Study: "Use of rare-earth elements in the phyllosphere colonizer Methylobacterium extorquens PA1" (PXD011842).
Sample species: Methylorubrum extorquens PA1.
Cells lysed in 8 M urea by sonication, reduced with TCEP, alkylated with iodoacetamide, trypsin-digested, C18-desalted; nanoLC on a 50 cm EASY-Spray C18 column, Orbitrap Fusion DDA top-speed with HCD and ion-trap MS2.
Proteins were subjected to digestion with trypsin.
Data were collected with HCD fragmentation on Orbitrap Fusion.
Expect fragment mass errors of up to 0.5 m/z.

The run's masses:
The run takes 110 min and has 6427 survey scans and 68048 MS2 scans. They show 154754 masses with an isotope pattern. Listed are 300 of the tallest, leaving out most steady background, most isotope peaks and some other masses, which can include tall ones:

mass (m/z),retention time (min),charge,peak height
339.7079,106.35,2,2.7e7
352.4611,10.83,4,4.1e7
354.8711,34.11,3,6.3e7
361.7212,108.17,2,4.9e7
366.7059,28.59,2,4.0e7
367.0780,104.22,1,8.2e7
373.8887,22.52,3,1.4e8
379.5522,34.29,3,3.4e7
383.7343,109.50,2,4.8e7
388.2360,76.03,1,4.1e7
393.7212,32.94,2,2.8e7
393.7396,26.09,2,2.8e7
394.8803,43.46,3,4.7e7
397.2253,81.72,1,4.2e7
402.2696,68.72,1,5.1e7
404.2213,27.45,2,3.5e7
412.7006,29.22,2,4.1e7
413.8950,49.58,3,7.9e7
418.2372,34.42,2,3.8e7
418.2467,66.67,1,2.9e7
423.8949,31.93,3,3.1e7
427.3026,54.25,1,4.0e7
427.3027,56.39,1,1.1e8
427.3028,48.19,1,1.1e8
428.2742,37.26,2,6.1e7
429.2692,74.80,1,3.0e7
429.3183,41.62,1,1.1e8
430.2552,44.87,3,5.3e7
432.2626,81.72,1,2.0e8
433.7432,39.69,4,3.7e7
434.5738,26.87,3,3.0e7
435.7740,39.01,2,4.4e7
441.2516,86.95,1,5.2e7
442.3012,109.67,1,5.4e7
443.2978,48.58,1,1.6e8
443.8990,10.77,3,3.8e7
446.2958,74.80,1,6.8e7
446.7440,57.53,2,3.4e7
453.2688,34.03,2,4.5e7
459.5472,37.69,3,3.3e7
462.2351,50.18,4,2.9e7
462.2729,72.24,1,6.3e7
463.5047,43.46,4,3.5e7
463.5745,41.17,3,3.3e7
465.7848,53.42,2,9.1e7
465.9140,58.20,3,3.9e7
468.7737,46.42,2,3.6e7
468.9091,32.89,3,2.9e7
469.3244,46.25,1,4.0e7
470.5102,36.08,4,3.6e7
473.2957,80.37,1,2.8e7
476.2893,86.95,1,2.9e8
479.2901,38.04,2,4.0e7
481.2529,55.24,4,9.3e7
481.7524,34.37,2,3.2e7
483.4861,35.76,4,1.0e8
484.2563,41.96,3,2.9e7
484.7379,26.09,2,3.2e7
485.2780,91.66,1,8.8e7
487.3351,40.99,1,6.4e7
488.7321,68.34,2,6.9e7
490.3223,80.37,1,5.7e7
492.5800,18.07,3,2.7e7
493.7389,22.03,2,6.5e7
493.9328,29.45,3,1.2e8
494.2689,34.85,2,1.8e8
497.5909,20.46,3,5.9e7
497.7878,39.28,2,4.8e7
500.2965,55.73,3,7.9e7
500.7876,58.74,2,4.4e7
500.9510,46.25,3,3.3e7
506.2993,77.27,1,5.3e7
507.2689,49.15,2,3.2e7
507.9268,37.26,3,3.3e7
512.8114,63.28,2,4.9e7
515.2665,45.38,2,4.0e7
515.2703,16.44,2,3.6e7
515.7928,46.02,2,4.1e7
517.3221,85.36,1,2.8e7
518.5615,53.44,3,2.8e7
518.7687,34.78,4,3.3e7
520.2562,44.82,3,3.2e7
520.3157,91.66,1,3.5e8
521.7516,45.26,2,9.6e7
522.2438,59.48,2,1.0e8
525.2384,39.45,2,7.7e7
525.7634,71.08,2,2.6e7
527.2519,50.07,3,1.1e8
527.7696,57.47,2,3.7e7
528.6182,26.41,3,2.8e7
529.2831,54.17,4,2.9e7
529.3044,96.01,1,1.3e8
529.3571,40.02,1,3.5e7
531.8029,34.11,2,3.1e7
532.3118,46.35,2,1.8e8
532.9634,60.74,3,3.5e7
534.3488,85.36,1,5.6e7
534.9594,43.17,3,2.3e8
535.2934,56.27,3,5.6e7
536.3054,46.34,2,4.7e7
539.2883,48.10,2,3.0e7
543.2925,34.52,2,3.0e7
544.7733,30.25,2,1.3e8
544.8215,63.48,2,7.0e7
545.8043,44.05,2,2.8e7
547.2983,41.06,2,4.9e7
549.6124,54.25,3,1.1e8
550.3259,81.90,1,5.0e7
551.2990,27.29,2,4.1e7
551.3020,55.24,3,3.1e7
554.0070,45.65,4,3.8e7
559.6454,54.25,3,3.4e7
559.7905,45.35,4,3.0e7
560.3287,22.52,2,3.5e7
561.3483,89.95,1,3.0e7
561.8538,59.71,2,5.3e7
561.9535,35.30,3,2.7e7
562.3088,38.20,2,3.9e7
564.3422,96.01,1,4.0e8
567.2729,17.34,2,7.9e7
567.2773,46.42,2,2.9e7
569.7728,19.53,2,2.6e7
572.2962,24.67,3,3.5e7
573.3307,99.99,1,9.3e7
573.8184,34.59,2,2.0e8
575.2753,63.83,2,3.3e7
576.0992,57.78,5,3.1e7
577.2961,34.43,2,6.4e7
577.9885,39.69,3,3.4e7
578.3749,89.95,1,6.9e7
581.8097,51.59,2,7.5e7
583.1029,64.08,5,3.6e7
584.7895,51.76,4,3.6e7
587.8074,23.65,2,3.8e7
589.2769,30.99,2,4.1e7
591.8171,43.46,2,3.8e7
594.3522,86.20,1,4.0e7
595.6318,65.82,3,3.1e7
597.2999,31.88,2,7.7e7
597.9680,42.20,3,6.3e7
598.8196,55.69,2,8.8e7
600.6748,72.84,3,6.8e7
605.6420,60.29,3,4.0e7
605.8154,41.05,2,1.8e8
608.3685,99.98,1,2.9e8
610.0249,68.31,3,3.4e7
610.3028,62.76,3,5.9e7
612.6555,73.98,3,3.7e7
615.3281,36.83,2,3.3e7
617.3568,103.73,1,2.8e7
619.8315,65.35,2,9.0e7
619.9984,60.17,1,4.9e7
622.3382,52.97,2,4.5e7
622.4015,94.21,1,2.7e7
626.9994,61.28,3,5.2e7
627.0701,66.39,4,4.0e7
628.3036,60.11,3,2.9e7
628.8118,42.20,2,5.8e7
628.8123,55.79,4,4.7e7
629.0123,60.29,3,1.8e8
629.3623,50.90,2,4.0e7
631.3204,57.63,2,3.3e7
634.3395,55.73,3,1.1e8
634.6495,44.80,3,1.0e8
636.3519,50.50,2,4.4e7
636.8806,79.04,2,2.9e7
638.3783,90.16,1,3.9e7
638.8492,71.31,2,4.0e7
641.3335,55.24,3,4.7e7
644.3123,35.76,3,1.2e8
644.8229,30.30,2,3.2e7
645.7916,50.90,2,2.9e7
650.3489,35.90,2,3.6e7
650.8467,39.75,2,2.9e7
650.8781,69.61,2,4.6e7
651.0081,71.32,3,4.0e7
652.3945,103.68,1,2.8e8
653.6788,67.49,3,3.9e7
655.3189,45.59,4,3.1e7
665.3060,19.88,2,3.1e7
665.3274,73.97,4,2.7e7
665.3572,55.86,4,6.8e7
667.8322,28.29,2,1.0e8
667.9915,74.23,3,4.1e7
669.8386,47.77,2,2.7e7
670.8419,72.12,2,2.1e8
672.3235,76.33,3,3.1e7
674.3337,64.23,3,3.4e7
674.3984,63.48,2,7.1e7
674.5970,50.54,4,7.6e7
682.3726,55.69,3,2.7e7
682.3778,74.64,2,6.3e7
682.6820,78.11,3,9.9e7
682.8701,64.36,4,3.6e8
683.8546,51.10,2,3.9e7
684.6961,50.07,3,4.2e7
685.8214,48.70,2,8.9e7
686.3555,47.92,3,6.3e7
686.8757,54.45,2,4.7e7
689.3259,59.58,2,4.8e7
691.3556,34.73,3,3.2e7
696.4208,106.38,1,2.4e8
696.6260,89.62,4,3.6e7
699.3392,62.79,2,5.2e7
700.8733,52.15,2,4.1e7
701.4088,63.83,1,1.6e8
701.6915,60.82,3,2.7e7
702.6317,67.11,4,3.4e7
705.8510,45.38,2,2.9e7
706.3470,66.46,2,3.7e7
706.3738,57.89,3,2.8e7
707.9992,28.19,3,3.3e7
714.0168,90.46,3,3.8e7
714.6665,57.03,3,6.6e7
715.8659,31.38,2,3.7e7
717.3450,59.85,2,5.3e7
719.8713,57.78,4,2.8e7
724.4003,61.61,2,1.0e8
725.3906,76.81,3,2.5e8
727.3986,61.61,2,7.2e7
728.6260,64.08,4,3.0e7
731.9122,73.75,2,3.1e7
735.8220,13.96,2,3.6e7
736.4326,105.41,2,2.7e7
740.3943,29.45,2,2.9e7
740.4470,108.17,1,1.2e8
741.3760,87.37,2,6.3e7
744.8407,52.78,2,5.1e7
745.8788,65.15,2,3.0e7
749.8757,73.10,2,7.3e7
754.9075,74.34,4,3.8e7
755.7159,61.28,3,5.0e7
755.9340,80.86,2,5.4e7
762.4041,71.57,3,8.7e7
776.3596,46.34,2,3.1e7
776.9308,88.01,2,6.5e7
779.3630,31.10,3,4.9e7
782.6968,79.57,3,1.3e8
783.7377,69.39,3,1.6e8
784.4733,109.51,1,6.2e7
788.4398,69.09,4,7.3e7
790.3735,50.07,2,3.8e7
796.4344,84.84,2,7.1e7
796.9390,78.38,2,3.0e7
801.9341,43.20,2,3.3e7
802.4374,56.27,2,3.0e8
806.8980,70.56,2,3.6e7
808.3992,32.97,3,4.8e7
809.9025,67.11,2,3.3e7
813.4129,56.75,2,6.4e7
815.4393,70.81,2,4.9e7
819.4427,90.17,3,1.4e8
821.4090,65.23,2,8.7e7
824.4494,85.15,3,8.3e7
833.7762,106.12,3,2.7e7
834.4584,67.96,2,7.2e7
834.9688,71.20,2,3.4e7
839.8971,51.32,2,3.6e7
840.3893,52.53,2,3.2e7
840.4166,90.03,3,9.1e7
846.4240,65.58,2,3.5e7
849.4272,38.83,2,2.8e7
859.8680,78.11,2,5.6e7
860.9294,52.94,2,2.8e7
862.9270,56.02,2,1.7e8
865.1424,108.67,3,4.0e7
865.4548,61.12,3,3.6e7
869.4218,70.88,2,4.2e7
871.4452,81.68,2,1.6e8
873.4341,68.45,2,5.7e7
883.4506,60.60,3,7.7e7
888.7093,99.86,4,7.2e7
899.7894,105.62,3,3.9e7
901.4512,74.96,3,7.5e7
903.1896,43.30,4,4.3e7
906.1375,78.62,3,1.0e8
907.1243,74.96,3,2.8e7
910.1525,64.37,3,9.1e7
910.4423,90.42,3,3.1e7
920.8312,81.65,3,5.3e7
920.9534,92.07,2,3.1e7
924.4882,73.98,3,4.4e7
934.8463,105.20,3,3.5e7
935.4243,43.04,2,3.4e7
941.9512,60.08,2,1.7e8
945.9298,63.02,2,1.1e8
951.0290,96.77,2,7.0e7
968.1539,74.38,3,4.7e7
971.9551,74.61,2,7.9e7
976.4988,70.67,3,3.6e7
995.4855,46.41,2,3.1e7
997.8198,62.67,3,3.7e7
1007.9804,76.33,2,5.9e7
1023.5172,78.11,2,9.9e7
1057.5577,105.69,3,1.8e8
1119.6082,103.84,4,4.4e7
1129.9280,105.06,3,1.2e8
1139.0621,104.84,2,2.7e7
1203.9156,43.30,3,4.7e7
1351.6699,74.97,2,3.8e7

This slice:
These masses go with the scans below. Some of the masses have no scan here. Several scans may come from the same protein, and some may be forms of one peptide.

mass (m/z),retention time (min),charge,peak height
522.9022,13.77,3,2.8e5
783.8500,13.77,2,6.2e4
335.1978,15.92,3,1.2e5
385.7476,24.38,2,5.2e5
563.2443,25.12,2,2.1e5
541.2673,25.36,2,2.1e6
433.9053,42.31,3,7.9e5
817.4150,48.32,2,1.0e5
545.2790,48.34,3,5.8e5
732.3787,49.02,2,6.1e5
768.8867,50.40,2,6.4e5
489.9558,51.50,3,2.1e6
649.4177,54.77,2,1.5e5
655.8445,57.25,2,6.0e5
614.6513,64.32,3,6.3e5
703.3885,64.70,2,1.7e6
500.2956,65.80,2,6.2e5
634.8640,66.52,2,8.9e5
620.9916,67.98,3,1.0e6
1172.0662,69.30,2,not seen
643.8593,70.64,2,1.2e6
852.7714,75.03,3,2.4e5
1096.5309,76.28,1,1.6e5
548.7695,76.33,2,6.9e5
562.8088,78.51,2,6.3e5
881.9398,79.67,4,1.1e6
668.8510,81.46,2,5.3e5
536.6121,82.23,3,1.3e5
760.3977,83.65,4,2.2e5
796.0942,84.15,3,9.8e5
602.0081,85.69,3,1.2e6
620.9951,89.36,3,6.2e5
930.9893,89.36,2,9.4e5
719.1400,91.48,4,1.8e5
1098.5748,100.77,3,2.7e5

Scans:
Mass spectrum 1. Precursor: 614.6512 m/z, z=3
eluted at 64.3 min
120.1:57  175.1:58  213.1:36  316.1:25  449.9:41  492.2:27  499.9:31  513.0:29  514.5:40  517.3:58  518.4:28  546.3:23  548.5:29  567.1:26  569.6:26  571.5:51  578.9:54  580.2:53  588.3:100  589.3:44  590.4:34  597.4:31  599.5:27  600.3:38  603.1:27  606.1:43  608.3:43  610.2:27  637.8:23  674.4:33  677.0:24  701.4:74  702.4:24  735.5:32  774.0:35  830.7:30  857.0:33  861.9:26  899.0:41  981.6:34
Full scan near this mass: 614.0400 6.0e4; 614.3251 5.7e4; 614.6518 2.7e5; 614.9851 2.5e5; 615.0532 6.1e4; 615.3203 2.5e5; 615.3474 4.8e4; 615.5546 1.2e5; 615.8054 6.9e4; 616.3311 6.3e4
Candidates, best first:
  IEREYSFSEIAQLTR, high
Interpreted peaks:
588.3,y5
701.4,y6
175.1,y1
517.3,y4
120.1,immonium F
571.5,b9^2
589.3,y5 13C
702.4,y6 13C

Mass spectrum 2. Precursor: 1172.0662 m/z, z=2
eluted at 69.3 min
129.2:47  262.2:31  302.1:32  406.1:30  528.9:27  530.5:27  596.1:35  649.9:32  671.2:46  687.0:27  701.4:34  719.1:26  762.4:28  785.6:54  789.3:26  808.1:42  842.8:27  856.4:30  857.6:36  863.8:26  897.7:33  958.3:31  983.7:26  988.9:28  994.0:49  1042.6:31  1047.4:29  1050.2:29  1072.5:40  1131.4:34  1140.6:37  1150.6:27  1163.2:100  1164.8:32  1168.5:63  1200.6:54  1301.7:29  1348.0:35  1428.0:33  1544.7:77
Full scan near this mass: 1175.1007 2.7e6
Candidates, best first:
  IADEIEKGWTGAASEGGYVFSR, high
Interpreted peaks:
1163.2,parent-18^2
1544.7,y15
785.6,y7
1200.6,y12
671.2,y5 or b6
1072.5,y10
958.3,y18^2
1042.6,b9
262.2,y2
856.4,b8
1301.7,y13

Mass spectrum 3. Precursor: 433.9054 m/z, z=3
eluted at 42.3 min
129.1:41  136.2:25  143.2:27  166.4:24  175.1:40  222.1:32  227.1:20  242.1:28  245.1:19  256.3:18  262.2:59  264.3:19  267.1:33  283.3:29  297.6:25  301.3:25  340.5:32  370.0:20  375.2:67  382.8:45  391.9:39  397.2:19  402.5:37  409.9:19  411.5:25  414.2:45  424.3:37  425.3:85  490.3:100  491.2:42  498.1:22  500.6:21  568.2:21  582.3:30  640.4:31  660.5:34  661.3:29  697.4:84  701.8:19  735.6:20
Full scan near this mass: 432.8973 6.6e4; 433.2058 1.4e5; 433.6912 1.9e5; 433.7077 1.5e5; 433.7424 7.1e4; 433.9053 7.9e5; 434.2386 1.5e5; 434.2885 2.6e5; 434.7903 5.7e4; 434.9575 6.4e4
Candidates, best first:
  SGRLPEGLDLSR, very high
Interpreted peaks:
490.3,y4
697.4,b7
375.2,y3
262.2,y2
414.2,b4
491.2,y4 13C
175.1,y1
660.5,y6
640.4,b6
283.3,b3-18
301.3,b3
500.6,y9^2
245.1,y2-17
256.3,b5^2

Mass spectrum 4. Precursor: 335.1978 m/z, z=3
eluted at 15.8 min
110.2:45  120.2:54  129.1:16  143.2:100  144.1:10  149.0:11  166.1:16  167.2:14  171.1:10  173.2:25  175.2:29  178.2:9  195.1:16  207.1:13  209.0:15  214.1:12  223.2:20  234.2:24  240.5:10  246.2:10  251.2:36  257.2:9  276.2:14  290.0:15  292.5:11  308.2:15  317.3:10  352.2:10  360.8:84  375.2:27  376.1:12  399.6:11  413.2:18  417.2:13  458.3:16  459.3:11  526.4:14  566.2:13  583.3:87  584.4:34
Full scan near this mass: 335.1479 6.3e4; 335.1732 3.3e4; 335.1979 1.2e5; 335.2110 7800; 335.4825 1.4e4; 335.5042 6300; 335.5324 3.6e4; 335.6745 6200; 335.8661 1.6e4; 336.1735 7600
Candidates, best first:
  GILHGLHTR, very high
Interpreted peaks:
143.2,a2
583.3,y5
360.8,y6^2
110.2,immonium H
584.4,y5 13C
175.2,y1
413.2,y3
276.2,y2
526.4,y4
417.2,y7^2
171.1,b2

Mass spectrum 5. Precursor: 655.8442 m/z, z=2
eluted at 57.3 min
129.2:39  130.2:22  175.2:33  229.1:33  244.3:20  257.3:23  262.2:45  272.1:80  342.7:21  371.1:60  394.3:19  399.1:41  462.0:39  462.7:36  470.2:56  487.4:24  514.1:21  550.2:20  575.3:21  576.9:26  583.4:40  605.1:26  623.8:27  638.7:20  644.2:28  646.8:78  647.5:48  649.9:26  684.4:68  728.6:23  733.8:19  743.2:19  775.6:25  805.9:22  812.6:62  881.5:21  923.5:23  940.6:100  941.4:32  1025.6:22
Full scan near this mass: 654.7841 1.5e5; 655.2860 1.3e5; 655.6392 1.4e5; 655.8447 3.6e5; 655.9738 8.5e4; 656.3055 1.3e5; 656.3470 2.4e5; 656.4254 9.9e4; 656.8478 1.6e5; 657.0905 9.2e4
Candidates, best first:
  (+43.01)-DLVQQTLAHSR, moderate
Interpreted peaks:
940.6,y8
272.1,b2
646.8,parent-18^2
684.4,y6
812.6,y7
371.1,b3
470.2,y4
262.2,y2
399.1,y3
583.4,y5
175.2,y1
941.4,y8 13C
576.9,y10^2
923.5,y8-17
342.7,y6^2
244.3,a2 or y2-18

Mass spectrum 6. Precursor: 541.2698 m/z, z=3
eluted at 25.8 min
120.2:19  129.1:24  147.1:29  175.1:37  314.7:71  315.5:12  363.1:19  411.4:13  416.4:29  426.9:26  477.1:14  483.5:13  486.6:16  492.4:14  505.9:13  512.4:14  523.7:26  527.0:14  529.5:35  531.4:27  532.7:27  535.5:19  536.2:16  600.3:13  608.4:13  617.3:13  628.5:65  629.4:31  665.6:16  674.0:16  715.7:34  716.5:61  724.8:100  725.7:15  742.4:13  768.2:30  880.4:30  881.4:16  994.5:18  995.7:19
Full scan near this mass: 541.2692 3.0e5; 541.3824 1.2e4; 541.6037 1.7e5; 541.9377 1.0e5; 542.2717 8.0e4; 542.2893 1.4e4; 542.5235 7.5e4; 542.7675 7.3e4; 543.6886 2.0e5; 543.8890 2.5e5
Candidates, best first:
  SSTDREGFNPDKLR, very high
Interpreted peaks:
724.8,y12^2 or b13^2
314.7,y5^2
628.5,y5
175.1,b2 or y1
529.5,y9-18^2
629.4,y5 13C
880.4,b8
768.2,y13^2
416.4,y3
147.1,a2
531.4,y4
120.2,immonium F
535.5,parent-18^3
994.5,b9
881.4,b8 13C
674.0,y11^2
512.4,y13^3
411.4,y10^3
483.5,y12^3 or b13^3
742.4,y6

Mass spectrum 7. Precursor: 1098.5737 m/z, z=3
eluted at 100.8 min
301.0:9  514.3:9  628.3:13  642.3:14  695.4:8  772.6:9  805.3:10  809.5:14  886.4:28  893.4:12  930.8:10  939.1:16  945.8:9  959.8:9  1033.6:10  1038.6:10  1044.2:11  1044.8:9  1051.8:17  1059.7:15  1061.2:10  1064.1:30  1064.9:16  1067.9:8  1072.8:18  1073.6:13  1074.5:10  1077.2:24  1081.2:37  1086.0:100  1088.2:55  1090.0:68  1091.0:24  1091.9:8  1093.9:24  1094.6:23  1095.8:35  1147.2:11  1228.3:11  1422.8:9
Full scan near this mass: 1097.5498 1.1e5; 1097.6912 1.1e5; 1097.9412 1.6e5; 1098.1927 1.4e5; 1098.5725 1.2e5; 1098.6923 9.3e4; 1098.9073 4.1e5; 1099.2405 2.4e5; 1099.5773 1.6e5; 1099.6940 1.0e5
Candidates, best first:
  LVSSEVRPAVENILNEGLSTWLEENPAQAK, low
Interpreted peaks:
1064.1,y19^2
886.4,y8
628.3,y6
1038.6,b10
1061.2,y29^3
772.6,y14^2
514.3,y5

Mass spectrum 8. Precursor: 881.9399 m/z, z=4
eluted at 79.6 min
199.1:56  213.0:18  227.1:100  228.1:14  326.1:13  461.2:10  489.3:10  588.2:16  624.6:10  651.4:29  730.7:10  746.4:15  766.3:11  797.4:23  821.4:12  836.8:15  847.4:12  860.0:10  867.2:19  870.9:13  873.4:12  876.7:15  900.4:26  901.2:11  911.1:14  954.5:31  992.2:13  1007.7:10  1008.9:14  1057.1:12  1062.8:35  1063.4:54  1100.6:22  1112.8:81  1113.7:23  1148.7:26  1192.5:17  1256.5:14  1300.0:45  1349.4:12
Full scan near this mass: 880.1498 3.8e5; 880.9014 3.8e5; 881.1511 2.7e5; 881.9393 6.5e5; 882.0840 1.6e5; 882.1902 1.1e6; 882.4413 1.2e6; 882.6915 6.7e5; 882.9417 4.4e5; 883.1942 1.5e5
Candidates, best first:
  LLLPDLYVSESAPNGHPFAHAGGSGSWIGANYAR, high
Interpreted peaks:
227.1,b2
1112.8,y22^2
199.1,a2
1300.0,y26^2
1062.8,y31^3
954.5,y28^3
651.4,y6
746.4,y7-18
1256.5,y25^2
326.1,y6^2
992.2,y29^3
1349.4,y27^2
901.2,y18-18^2

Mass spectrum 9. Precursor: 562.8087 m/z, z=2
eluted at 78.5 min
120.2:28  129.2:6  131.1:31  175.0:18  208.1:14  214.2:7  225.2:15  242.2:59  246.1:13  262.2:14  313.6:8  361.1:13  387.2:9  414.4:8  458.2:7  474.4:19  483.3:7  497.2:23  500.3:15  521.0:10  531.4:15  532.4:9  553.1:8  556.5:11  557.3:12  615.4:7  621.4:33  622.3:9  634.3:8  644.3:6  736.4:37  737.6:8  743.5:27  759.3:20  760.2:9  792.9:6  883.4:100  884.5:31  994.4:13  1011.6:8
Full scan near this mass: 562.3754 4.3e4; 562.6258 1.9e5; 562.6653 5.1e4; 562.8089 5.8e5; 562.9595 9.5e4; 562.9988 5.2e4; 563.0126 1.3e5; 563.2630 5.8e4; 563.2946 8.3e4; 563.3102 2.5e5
Candidates, best first:
  IQFDFLVSR, very high
Interpreted peaks:
883.4,y7
242.2,b2
736.4,y6
621.4,y5
884.5,y7 13C
120.2,immonium F
474.4,y4
175.0,y1
225.2,b2-17
262.2,y2
361.1,y3 or a3
994.4,y8-17
622.3,y5 13C
1011.6,y8
634.3,b5-17
214.2,a2

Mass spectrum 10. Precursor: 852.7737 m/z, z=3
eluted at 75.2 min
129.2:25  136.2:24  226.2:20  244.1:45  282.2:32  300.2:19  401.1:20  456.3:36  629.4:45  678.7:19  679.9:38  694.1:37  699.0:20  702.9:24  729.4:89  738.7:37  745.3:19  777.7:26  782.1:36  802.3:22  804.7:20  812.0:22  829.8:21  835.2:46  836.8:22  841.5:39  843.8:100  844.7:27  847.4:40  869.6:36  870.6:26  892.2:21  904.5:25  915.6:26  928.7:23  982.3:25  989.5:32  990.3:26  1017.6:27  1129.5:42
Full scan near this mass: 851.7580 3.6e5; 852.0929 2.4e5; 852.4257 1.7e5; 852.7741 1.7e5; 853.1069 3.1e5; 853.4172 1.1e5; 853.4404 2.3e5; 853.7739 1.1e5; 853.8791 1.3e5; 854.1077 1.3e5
Candidates, best first:
  VSLTGDDC(+57.02)REGLTAVISVQVPDPK, high
Interpreted peaks:
729.4,b14-18^2
244.1,y2
1129.5,y21^2
738.7,b14^2
782.1,y7
456.3,y4
869.6,y8
982.3,y9
702.9,b13^2
928.7,b18-18^2 or b18-17^2
401.1,b4
300.2,b3

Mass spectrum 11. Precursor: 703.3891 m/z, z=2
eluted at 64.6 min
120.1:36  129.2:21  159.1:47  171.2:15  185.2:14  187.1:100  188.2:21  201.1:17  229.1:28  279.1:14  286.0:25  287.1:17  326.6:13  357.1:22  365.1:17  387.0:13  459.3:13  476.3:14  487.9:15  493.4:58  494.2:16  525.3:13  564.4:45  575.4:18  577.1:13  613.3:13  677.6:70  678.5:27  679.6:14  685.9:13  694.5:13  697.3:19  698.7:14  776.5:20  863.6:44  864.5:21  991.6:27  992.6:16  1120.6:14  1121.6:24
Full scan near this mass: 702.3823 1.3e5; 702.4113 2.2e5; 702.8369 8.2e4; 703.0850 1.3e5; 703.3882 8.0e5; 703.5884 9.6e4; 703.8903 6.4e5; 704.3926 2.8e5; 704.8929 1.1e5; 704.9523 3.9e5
Candidates, best first:
  SVVEQSVLAGAFAK, very high
Interpreted peaks:
187.1,b2
677.6,y7
493.4,y5
159.1,a2
564.4,y6
863.6,y9
120.1,immonium F
678.5,y7 13C
991.6,y10
286.0,b3
864.5,y9 13C
129.2,y1-18
776.5,y8
365.1,y3
201.1,y2-17
992.6,y10 13C
476.3,y5-17
1120.6,y11
694.5,parent-18^2
613.3,b6-17
525.3,b5-18

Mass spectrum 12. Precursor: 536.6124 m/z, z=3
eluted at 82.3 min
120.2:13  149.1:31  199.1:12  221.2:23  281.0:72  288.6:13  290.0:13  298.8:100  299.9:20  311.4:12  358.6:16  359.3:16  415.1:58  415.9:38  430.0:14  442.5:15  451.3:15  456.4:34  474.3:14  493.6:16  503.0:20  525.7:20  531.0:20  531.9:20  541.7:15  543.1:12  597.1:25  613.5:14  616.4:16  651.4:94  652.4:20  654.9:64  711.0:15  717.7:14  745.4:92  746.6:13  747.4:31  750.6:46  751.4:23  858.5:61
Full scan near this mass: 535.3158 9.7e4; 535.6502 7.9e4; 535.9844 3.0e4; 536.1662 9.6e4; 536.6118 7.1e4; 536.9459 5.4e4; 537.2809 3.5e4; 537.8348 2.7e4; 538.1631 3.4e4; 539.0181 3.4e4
Candidates, best first:
  DRAIC(+57.02)EIVAEYLR, very high
Interpreted peaks:
651.4,y5
745.4,b6
858.5,b7
750.6,y6
456.4,b4
531.0,parent-18^3
652.4,y5 13C
616.4,b5
451.3,y3
430.0,b7^2
717.7,b12^2
746.6,b6 13C

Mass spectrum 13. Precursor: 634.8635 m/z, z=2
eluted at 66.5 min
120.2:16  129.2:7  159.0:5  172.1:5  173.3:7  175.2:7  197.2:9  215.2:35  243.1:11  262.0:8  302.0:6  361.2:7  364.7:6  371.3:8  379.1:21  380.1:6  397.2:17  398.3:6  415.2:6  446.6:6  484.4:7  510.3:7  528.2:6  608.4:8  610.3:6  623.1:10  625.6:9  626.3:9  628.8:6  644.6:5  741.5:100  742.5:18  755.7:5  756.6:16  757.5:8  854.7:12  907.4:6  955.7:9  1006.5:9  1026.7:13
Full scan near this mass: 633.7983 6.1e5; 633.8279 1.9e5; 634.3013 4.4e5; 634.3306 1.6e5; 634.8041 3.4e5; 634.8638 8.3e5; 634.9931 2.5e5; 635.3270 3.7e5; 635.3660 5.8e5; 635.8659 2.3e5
Candidates, best first:
  EIATLPAIVGER, very high
Interpreted peaks:
741.5,y7
215.2,a2
742.5,y7 13C
397.2,b4-18
1026.7,y10
854.7,y8
243.1,b2
955.7,y9
625.6,b6
371.3,y7^2
175.2,y1
361.2,y3
510.3,b5-18
415.2,b4
398.3,b4-18 13C
528.2,b5
644.6,y6

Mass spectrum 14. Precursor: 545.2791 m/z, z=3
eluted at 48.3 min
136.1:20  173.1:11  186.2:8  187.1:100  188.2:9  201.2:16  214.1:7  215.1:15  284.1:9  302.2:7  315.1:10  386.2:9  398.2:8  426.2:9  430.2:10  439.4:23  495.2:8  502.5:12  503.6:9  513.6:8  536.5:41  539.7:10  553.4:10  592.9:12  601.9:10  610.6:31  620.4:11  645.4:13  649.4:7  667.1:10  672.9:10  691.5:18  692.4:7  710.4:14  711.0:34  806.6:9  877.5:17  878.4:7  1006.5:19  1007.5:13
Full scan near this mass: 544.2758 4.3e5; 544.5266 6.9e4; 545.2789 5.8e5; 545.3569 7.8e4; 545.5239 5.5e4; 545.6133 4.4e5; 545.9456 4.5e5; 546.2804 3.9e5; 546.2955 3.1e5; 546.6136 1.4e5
Candidates, best first:
  TLSLNVEADAGMEKR, very high
Interpreted peaks:
187.1,a2
536.5,b11^2
610.6,y11^2
439.4,y8^2
1006.5,y9
691.5,y6
877.5,y8
215.1,b2
710.4,y13^2
1007.5,y9 13C
592.9,b12-18^2
620.4,y5
430.2,y8-18^2
553.4,y10^2
667.1,y12^2
284.1,b3-18
806.6,y7
398.2,b4-17
302.2,b3
692.4,y6 13C
878.4,y8 13C

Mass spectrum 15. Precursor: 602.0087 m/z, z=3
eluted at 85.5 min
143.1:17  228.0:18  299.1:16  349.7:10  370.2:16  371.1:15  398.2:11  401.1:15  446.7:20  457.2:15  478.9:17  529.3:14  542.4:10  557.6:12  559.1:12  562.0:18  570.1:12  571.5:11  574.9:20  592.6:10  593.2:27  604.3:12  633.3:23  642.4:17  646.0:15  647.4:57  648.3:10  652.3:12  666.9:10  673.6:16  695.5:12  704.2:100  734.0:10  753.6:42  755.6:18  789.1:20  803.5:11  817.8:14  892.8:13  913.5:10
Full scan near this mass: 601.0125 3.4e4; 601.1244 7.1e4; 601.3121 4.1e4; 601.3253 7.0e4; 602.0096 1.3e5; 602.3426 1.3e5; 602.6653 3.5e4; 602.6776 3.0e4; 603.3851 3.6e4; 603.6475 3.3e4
Candidates, best first:
  GGLAVLGNDDHLLQLLR, very high
Interpreted peaks:
704.2,y12^2
647.4,y11^2
753.6,y13^2
789.1,y14^2
755.6,y6
228.0,b3
562.0,y9^2
642.4,y5
299.1,b4
370.2,a5
401.1,y3
457.2,b10^2
529.3,y4
398.2,b5

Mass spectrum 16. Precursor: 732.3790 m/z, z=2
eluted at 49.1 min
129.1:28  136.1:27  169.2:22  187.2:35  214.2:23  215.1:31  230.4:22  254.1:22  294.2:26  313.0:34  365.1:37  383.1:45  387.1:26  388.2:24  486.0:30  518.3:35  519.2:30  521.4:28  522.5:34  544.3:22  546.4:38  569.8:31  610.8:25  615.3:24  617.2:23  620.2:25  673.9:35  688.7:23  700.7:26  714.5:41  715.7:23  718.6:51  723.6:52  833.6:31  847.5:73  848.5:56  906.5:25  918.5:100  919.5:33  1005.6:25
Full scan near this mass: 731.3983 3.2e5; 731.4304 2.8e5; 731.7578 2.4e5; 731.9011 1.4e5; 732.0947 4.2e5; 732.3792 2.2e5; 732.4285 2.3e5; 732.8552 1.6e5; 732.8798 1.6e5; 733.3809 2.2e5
Candidates, best first:
  (-17.03)-QLTGYAESSGIAKR, very high
Interpreted peaks:
918.5,y9
847.5,y8
723.6,parent-18^2
718.6,y7
383.1,b4
546.4,b5
365.1,b4-18
518.3,a5
919.5,y9 13C
833.6,b8
569.8,y11^2
136.1,immonium Y
617.2,b6
544.3,y5

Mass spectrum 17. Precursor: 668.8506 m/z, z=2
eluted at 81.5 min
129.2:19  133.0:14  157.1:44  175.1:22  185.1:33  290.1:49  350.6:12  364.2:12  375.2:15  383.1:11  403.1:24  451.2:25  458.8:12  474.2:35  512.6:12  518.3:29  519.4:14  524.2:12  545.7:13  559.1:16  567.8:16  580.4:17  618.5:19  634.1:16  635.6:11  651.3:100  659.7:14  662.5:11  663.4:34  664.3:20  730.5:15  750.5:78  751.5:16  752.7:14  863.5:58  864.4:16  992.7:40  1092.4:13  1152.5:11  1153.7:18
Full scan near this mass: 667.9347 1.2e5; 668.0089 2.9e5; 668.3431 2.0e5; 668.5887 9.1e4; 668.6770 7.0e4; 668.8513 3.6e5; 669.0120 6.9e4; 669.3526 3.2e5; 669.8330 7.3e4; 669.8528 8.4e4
Relative to scan 12, the neutral mass is about 271.13 Da lighter. Shared peaks include that scan's y3, y5 and y6. Shifted by that mass: scan 12's b4 to 185.1 (b2 here), b6 to 474.2 (b4 here).
Candidates, best first:
  AIC(+57.02)EIVAEYLR, very high
Interpreted peaks:
651.3,y5
750.5,y6
863.5,y7
157.1,a2
992.7,y8
474.2,b4
185.1,b2
451.2,y3
175.1,y1
580.4,y4
751.5,y6 13C
864.4,y7 13C
567.8,y9-18^2
659.7,parent-18^2
1152.5,y9

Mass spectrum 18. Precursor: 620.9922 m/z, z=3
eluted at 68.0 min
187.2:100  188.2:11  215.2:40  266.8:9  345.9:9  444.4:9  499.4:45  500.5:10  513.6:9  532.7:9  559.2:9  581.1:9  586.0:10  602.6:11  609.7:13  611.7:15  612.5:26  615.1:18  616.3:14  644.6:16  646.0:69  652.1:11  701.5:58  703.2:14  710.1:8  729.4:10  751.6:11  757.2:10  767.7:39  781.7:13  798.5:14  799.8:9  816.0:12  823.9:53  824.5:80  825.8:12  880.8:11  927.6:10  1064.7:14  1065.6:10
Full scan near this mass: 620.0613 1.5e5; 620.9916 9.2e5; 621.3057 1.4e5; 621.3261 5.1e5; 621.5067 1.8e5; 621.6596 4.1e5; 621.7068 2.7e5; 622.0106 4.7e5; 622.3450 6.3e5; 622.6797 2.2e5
Candidates, best first:
  TLLDQPEHEWLPQVR, very high
Interpreted peaks:
187.2,a2
646.0,y10^2
823.9,y13^2
499.4,y4
215.2,b2
767.7,y12^2
612.5,y5
615.1,parent-18^3
1064.7,y8
798.5,y6
880.8,y14^2
927.6,y7
1065.6,y8 13C
500.5,y4 13C
532.7,y8^2 or b9^2
710.1,y11^2

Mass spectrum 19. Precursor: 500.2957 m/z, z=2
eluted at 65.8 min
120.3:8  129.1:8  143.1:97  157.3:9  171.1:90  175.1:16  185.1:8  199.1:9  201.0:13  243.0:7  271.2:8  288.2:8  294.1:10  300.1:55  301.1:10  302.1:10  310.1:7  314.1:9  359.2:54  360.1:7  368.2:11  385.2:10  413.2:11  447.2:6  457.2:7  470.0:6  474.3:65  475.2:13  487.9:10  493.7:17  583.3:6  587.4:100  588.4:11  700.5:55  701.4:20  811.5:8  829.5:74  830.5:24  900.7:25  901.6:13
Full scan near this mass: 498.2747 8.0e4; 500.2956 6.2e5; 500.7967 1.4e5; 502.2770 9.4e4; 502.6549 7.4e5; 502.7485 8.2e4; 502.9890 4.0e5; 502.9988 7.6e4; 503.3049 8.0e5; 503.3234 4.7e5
Candidates, best first:
  VAELLDALR, very high
Interpreted peaks:
587.4,y5
143.1,a2
171.1,b2
829.5,y7
474.3,y4
300.1,b3
700.5,y6
359.2,y3
830.5,y7 13C
701.4,y6 13C
175.1,y1
475.2,y4 13C
413.2,b4
588.4,y5 13C
385.2,a4
288.2,y2
811.5,y7-18
271.2,y2-17
457.2,y4-17
360.1,y3 13C

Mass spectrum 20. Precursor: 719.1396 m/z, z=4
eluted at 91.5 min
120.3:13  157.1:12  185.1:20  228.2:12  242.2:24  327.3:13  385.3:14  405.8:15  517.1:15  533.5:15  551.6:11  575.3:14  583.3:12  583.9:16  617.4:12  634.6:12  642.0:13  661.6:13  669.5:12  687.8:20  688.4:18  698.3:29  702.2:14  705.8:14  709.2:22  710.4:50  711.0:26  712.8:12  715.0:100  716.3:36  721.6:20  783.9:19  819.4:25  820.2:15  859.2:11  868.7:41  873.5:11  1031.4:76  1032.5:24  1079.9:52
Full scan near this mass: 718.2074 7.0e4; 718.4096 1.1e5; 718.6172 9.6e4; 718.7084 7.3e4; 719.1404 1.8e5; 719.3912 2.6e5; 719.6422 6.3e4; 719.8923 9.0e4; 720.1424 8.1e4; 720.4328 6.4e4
Candidates, best first:
  LAGILTFPPEVVAALDEHC(+57.02)AVERLPR, high
Interpreted peaks:
715.0,parent-18^4
1031.4,y18^2
1079.9,y19^2
868.7,y15^2
242.2,b3
185.1,b2
687.8,y18^3
783.9,y13^2
385.3,y3
157.1,a2 or y1-18

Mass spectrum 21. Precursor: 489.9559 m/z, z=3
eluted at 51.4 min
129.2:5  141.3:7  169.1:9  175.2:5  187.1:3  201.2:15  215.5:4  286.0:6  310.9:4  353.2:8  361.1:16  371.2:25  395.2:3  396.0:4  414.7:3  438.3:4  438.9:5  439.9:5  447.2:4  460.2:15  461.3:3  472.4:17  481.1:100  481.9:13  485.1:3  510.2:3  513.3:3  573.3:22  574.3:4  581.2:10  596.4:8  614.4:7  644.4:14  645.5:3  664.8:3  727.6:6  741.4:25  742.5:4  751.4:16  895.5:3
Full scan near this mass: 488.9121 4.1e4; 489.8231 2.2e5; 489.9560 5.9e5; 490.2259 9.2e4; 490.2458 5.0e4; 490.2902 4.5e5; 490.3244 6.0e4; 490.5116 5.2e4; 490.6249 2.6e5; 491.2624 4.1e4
Against scan 13, the neutral mass is about 199.13 Da heavier. Shared peaks include scan 13's y1, y3, y6, y7 and y7^2. Shifted by that mass: that scan's b4 to 614.4 (b6 here), b5 to 727.6 (b7 here).
Candidates, best first:
  AKEIATLPAIVGER, very high
Interpreted peaks:
371.2,y7^2
741.4,y7
573.3,y5
361.1,y3
460.2,y4
644.4,y6
596.4,b6-18
614.4,b6
727.6,b7
175.2,y1
742.5,y7 13C
574.3,y5 13C
895.5,b9
645.5,y6 13C
461.3,y4 13C
513.3,b5

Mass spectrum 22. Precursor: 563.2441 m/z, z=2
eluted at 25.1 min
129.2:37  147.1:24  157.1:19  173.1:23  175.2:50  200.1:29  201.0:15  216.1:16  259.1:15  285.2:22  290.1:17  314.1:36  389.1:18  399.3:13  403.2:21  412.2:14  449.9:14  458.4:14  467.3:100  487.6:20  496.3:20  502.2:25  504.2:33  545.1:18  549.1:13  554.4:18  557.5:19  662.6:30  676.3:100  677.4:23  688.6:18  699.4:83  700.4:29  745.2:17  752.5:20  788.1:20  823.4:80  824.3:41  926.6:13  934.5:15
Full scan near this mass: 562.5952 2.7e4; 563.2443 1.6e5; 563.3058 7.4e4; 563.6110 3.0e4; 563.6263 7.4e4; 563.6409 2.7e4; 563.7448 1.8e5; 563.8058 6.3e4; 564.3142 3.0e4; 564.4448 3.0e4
Candidates, best first:
  SSQFGDDVDR, very high
Interpreted peaks:
676.3,y6
823.4,y7
175.2,y1 or b2
824.3,y7 13C
504.2,y4
147.1,a2
677.4,y6 13C
285.2,b3-18
157.1,b2-18 or y1-18
554.4,parent-18^2
389.1,y3
290.1,y2
934.5,b9-17 or y8-17
412.2,y7^2

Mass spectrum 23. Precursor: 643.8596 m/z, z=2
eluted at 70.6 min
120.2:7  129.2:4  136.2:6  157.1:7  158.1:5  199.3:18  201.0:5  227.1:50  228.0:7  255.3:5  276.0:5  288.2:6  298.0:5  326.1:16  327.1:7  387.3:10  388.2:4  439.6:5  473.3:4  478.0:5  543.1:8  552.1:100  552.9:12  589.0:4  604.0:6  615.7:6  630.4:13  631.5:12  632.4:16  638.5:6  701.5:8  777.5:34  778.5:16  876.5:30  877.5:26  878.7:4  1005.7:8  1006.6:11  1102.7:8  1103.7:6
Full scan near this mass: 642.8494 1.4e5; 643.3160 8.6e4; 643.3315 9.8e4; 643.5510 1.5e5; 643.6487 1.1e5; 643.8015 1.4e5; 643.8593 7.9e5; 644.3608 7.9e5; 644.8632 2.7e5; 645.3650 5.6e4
Candidates, best first:
  LAPEVFQDVIR, very high
Interpreted peaks:
552.1,y9^2
777.5,y6
876.5,y7
778.5,y6 13C
630.4,y5
387.3,y3
1102.7,y9
543.1,y9-18^2
1005.7,y8
120.2,immonium F
1103.7,y9 13C
288.2,y2

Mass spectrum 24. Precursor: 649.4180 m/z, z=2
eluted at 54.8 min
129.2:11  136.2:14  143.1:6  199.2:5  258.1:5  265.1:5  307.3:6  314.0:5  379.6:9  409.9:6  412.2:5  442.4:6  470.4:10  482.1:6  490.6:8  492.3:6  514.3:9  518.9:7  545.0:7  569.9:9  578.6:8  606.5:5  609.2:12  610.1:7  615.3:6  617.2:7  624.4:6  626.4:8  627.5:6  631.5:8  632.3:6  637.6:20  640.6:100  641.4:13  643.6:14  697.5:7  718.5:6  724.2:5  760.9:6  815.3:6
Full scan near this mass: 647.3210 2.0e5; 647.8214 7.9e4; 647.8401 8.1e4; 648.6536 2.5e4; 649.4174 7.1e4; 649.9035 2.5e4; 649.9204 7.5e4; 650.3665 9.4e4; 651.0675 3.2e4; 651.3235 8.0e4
Candidates, best first: no confident match

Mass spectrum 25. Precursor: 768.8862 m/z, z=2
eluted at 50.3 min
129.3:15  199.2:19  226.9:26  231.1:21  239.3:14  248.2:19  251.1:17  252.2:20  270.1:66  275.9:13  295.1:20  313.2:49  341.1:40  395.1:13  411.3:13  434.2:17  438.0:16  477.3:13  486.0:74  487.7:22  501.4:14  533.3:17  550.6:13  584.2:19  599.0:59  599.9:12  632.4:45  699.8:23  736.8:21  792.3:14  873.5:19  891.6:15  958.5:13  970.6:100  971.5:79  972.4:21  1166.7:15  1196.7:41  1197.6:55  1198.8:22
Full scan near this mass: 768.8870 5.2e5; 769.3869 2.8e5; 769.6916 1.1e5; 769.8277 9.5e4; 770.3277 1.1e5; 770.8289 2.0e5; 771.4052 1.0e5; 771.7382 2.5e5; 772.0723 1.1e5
Candidates, best first:
  DGPAPEPGTEVIAGAR, high
Interpreted peaks:
970.6,y10
971.5,y10 13C
486.0,y10^2
270.1,b3
599.0,y12^2
313.2,a4
1196.7,y12
341.1,b4
252.2,b3-18
873.5,y9
438.0,b5
550.6,y11^2

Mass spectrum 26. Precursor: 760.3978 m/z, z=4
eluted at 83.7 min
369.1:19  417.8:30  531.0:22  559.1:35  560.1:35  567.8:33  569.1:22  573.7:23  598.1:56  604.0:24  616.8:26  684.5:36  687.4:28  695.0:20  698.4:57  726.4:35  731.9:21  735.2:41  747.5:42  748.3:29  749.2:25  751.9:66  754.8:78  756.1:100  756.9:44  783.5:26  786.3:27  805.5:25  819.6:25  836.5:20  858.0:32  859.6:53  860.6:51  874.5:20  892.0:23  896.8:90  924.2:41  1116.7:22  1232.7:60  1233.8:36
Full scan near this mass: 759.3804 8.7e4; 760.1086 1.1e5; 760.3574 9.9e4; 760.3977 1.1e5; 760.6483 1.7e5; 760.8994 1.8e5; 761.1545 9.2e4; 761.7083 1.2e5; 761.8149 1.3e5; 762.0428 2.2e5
Candidates, best first:
  YREALGETITIPEGLYPGDYLKPVGMR, high
Interpreted peaks:
756.1,parent-18^4
896.8,y16^2
754.8,y13^2
1232.7,y11
698.4,y12^2
598.1,y16^3
1233.8,y11 13C
559.1,y5
567.8,b10^2
687.4,y6
616.8,y11^2
783.5,y14^2
819.6,b7
1116.7,b10-18

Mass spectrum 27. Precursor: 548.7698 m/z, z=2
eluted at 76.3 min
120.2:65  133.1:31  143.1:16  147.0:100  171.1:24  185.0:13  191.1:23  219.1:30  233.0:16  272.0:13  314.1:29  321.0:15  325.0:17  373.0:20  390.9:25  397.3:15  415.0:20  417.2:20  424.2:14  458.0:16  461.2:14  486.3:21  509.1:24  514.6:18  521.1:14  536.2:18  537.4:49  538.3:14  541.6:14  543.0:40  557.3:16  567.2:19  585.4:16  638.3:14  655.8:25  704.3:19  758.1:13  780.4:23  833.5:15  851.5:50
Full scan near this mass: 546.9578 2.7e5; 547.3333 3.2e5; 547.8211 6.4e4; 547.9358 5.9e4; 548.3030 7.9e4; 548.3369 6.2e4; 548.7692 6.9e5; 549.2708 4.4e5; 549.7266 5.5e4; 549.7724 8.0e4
Candidates, best first:
  FAFPTDTAVAG, high
Interpreted peaks:
147.0,y2
851.5,b8
219.1,b2
191.1,a2
780.4,b7
833.5,b8-18

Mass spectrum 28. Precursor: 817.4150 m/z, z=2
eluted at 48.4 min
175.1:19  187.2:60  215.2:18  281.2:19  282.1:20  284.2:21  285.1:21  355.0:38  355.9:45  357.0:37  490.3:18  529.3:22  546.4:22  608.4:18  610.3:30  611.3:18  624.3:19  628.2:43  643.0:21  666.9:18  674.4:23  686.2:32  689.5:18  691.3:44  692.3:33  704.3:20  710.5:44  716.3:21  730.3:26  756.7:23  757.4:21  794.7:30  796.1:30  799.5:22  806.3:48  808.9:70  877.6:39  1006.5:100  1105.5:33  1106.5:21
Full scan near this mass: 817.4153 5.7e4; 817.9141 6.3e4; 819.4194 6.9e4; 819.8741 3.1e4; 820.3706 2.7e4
Same neutral mass as scan 14, at another charge and at about the same time. Shared peaks include scan 14's b2, y6, y7, y8, y9, y12^2 and y13^2.
Candidates, best first:
  TLSLNVEADAGMEKR, very high
Interpreted peaks:
1006.5,y9
187.2,a2
806.3,y7
691.3,y6
710.5,y13^2
628.2,b6
877.6,y8
1105.5,y10
610.3,b6-18
529.3,b5
1106.5,y10 13C
757.4,b7
285.1,b3-17 or y2-18
284.2,b3-18
175.1,y1
215.2,b2
666.9,y12^2

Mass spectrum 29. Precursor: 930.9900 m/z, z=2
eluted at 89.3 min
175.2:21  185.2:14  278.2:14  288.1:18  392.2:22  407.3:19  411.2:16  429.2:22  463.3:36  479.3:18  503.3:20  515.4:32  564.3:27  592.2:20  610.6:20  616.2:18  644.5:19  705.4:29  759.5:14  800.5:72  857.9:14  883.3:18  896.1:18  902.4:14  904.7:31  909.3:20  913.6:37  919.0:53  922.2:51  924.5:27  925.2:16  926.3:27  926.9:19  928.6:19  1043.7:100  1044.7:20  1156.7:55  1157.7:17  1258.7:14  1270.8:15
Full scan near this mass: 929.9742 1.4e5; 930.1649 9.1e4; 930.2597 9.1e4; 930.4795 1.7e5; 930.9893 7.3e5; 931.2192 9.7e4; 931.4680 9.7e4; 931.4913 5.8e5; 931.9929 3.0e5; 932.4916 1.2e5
Candidates, best first:
  ALEDYLIDQGVEGAVLR, very high
Interpreted peaks:
1043.7,y10
800.5,y8
1156.7,y11
922.2,parent-18^2
515.4,y5
705.4,b6
564.3,a5
429.2,b4
175.2,y1
1044.7,y10 13C
592.2,b5
928.6,y9
644.5,y6
1157.7,y11 13C
411.2,b4-18
185.2,b2

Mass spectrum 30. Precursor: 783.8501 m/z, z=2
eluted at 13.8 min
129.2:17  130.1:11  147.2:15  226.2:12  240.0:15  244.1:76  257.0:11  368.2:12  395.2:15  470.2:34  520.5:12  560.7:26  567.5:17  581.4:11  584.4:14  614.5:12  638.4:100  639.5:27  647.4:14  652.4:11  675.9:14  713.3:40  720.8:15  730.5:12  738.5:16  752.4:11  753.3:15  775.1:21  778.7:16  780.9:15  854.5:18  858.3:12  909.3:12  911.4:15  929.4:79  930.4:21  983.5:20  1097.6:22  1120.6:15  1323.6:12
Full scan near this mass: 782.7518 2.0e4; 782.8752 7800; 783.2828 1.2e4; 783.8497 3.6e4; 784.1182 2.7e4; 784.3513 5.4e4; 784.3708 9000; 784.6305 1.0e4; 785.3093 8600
Candidates, best first:
  SETEHETDPAPEPK, very high
Interpreted peaks:
638.4,y6
929.4,b8
244.1,y2
713.3,b6
470.2,y4
639.5,y6 13C
560.7,y10^2
1097.6,b10
930.4,b8 13C
775.1,parent-18^2
983.5,y9
854.5,y8
129.2,y1-18
753.3,y7
147.2,y1
1120.6,y10
911.4,b8-18
675.9,y12^2
584.4,b5
1323.6,b12
226.2,y2-18

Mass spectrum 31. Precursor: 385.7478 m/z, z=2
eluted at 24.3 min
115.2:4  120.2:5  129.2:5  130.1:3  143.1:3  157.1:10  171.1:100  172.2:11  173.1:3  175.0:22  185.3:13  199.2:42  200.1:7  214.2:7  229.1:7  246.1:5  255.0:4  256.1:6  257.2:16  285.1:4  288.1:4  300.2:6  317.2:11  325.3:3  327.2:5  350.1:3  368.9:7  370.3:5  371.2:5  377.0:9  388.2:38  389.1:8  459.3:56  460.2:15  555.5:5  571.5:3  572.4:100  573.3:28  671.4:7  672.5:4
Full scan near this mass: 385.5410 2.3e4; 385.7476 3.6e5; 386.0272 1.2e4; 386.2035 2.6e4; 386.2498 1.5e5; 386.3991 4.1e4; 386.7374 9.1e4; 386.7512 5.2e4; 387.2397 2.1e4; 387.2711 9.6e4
Candidates, best first:
  VVLAAAAR, very high
Interpreted peaks:
572.4,y6
171.1,a2
459.3,y5
199.2,b2
388.2,y4
573.3,y6 13C
175.0,y1
460.2,y5 13C
317.2,y3
157.1,y1-18
377.0,parent-18^2
389.1,y4 13C
229.1,y2-17
671.4,y7
300.2,y3-17
371.2,y4-17
246.1,y2

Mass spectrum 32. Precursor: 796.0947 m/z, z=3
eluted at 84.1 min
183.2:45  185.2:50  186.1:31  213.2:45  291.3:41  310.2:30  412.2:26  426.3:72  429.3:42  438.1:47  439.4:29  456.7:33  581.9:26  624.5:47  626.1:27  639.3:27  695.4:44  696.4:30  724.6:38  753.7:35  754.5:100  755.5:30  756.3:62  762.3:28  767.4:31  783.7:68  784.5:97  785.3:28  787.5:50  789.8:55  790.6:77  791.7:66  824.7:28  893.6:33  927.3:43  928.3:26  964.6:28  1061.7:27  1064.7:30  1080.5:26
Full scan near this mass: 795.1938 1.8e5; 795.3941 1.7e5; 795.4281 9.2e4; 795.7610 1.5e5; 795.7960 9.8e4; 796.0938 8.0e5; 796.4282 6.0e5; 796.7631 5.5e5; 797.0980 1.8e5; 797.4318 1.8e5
Candidates, best first:
  LVLKDGQPIVEDGEVVAWFSGK, high
Interpreted peaks:
754.5,b7
426.3,b8^2
185.2,a2
624.5,y5
438.1,y4
213.2,b2
695.4,y6
291.3,y3
893.6,y8
755.5,b7 13C
964.6,b9
1061.7,y10-18

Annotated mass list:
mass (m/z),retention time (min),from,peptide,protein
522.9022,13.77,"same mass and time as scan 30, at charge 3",SETEHETDPAPEPK,CopG family transcriptional regulator (A0AAX3WC93)
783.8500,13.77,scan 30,SETEHETDPAPEPK,CopG family transcriptional regulator (A0AAX3WC93)
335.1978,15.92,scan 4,GILHGLHTR,gyrB
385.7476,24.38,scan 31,VVLAAAAR,gyrB
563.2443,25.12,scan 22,SSQFGDDVDR,argS
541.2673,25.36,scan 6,SSTDREGFNPDKLR,gyrB
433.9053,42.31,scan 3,SGRLPEGLDLSR,argS
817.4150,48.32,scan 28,TLSLNVEADAGMEKR,Formylmethanofuran dehydrogenase subunit A (A0ABF7PFH0)
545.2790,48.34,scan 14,TLSLNVEADAGMEKR,Formylmethanofuran dehydrogenase subunit A (A0ABF7PFH0)
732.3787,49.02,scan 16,(-17.03)-QLTGYAESSGIAKR,gyrB
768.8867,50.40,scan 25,DGPAPEPGTEVIAGAR,Glycine cleavage T protein (Aminomethyl transferase) (A0A2N9AK32)
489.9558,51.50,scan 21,AKEIATLPAIVGER,Formylmethanofuran dehydrogenase subunit A (A0ABF7PFH0)
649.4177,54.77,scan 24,unassigned,-
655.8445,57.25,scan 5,(+43.01)-DLVQQTLAHSR (uncertain),"Formylmethanofuran dehydrogenase subunit A (A0ABF7PFH0), if the peptide is right"
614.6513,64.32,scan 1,IEREYSFSEIAQLTR,Formylmethanofuran dehydrogenase subunit A (A0ABF7PFH0)
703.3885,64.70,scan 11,SVVEQSVLAGAFAK,gyrB
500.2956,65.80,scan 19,VAELLDALR,argS
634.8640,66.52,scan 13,EIATLPAIVGER,Formylmethanofuran dehydrogenase subunit A (A0ABF7PFH0)
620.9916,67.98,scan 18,TLLDQPEHEWLPQVR,argS
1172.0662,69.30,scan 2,IADEIEKGWTGAASEGGYVFSR,gyrB
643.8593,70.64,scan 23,LAPEVFQDVIR,argS
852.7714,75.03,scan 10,VSLTGDDC(+57.02)REGLTAVISVQVPDPK,gyrB
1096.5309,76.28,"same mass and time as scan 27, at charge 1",FAFPTDTAVAG,Glycine cleavage T protein (Aminomethyl transferase) (A0A2N9AK32)
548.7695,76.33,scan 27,FAFPTDTAVAG,Glycine cleavage T protein (Aminomethyl transferase) (A0A2N9AK32)
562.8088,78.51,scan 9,IQFDFLVSR,Glycine cleavage T protein (Aminomethyl transferase) (A0A2N9AK32)
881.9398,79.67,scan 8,LLLPDLYVSESAPNGHPFAHAGGSGSWIGANYAR,Formylmethanofuran dehydrogenase subunit A (A0ABF7PFH0)
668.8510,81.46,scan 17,AIC(+57.02)EIVAEYLR,CopG family transcriptional regulator (A0AAX3WC93)
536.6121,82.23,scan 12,DRAIC(+57.02)EIVAEYLR,CopG family transcriptional regulator (A0AAX3WC93)
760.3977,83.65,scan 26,YREALGETITIPEGLYPGDYLKPVGMR,argS
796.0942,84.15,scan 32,LVLKDGQPIVEDGEVVAWFSGK,Formylmethanofuran dehydrogenase subunit A (A0ABF7PFH0)
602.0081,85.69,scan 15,GGLAVLGNDDHLLQLLR,Formylmethanofuran dehydrogenase subunit A (A0ABF7PFH0)
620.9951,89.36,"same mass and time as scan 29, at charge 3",ALEDYLIDQGVEGAVLR,gyrB
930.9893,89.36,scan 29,ALEDYLIDQGVEGAVLR,gyrB
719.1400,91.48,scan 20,LAGILTFPPEVVAALDEHC(+57.02)AVERLPR,CopG family transcriptional regulator (A0AAX3WC93)
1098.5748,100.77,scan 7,LVSSEVRPAVENILNEGLSTWLEENPAQAK (uncertain),"gyrB, if the peptide is right"

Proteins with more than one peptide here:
- Scans 1, 8, 13, 14, 15, 21, 28 and 32: 7 peptides of Formylmethanofuran dehydrogenase subunit A (Mext_1826, A0ABF7PFH0, Methylorubrum extorquens). These scans cover residues 70-103, 135-151, 401-414, 420-434 and 475-511 of its 548 residues. Scan 5 may belong here too.
- Scans 2, 4, 6, 10, 11, 16, 29 and 31: 8 peptides of DNA gyrase subunit B (gyrB, A0A2N9ARK0, Methylorubrum extorquens). These scans cover residues 304-317, 320-343, 387-394, 493-506, 568-584, 608-616, 620-633 and 656-677 of its 815 residues. Scan 7 may belong here too.
- Scans 3, 18, 19, 22, 23 and 26: 6 peptides of Arginine--tRNA ligase (argS, A9W7L3, Methylorubrum extorquens). These scans cover residues 21-32, 94-104, 185-211, 219-233, 272-280 and 311-320 of its 585 residues.
- Scans 9, 25 and 27: 3 peptides of Glycine cleavage T protein (Aminomethyl transferase) (TK0001_1129, A0A2N9AK32, Methylorubrum extorquens). These scans cover residues 51-59, 210-225 and 274-284 of its 284 residues.
- Scans 12, 17, 20 and 30: 4 peptides of CopG family transcriptional regulator (KEC54_21730, A0AAX3WC93, Methylorubrum extorquens). These scans cover residues 5-57 of its 81 residues.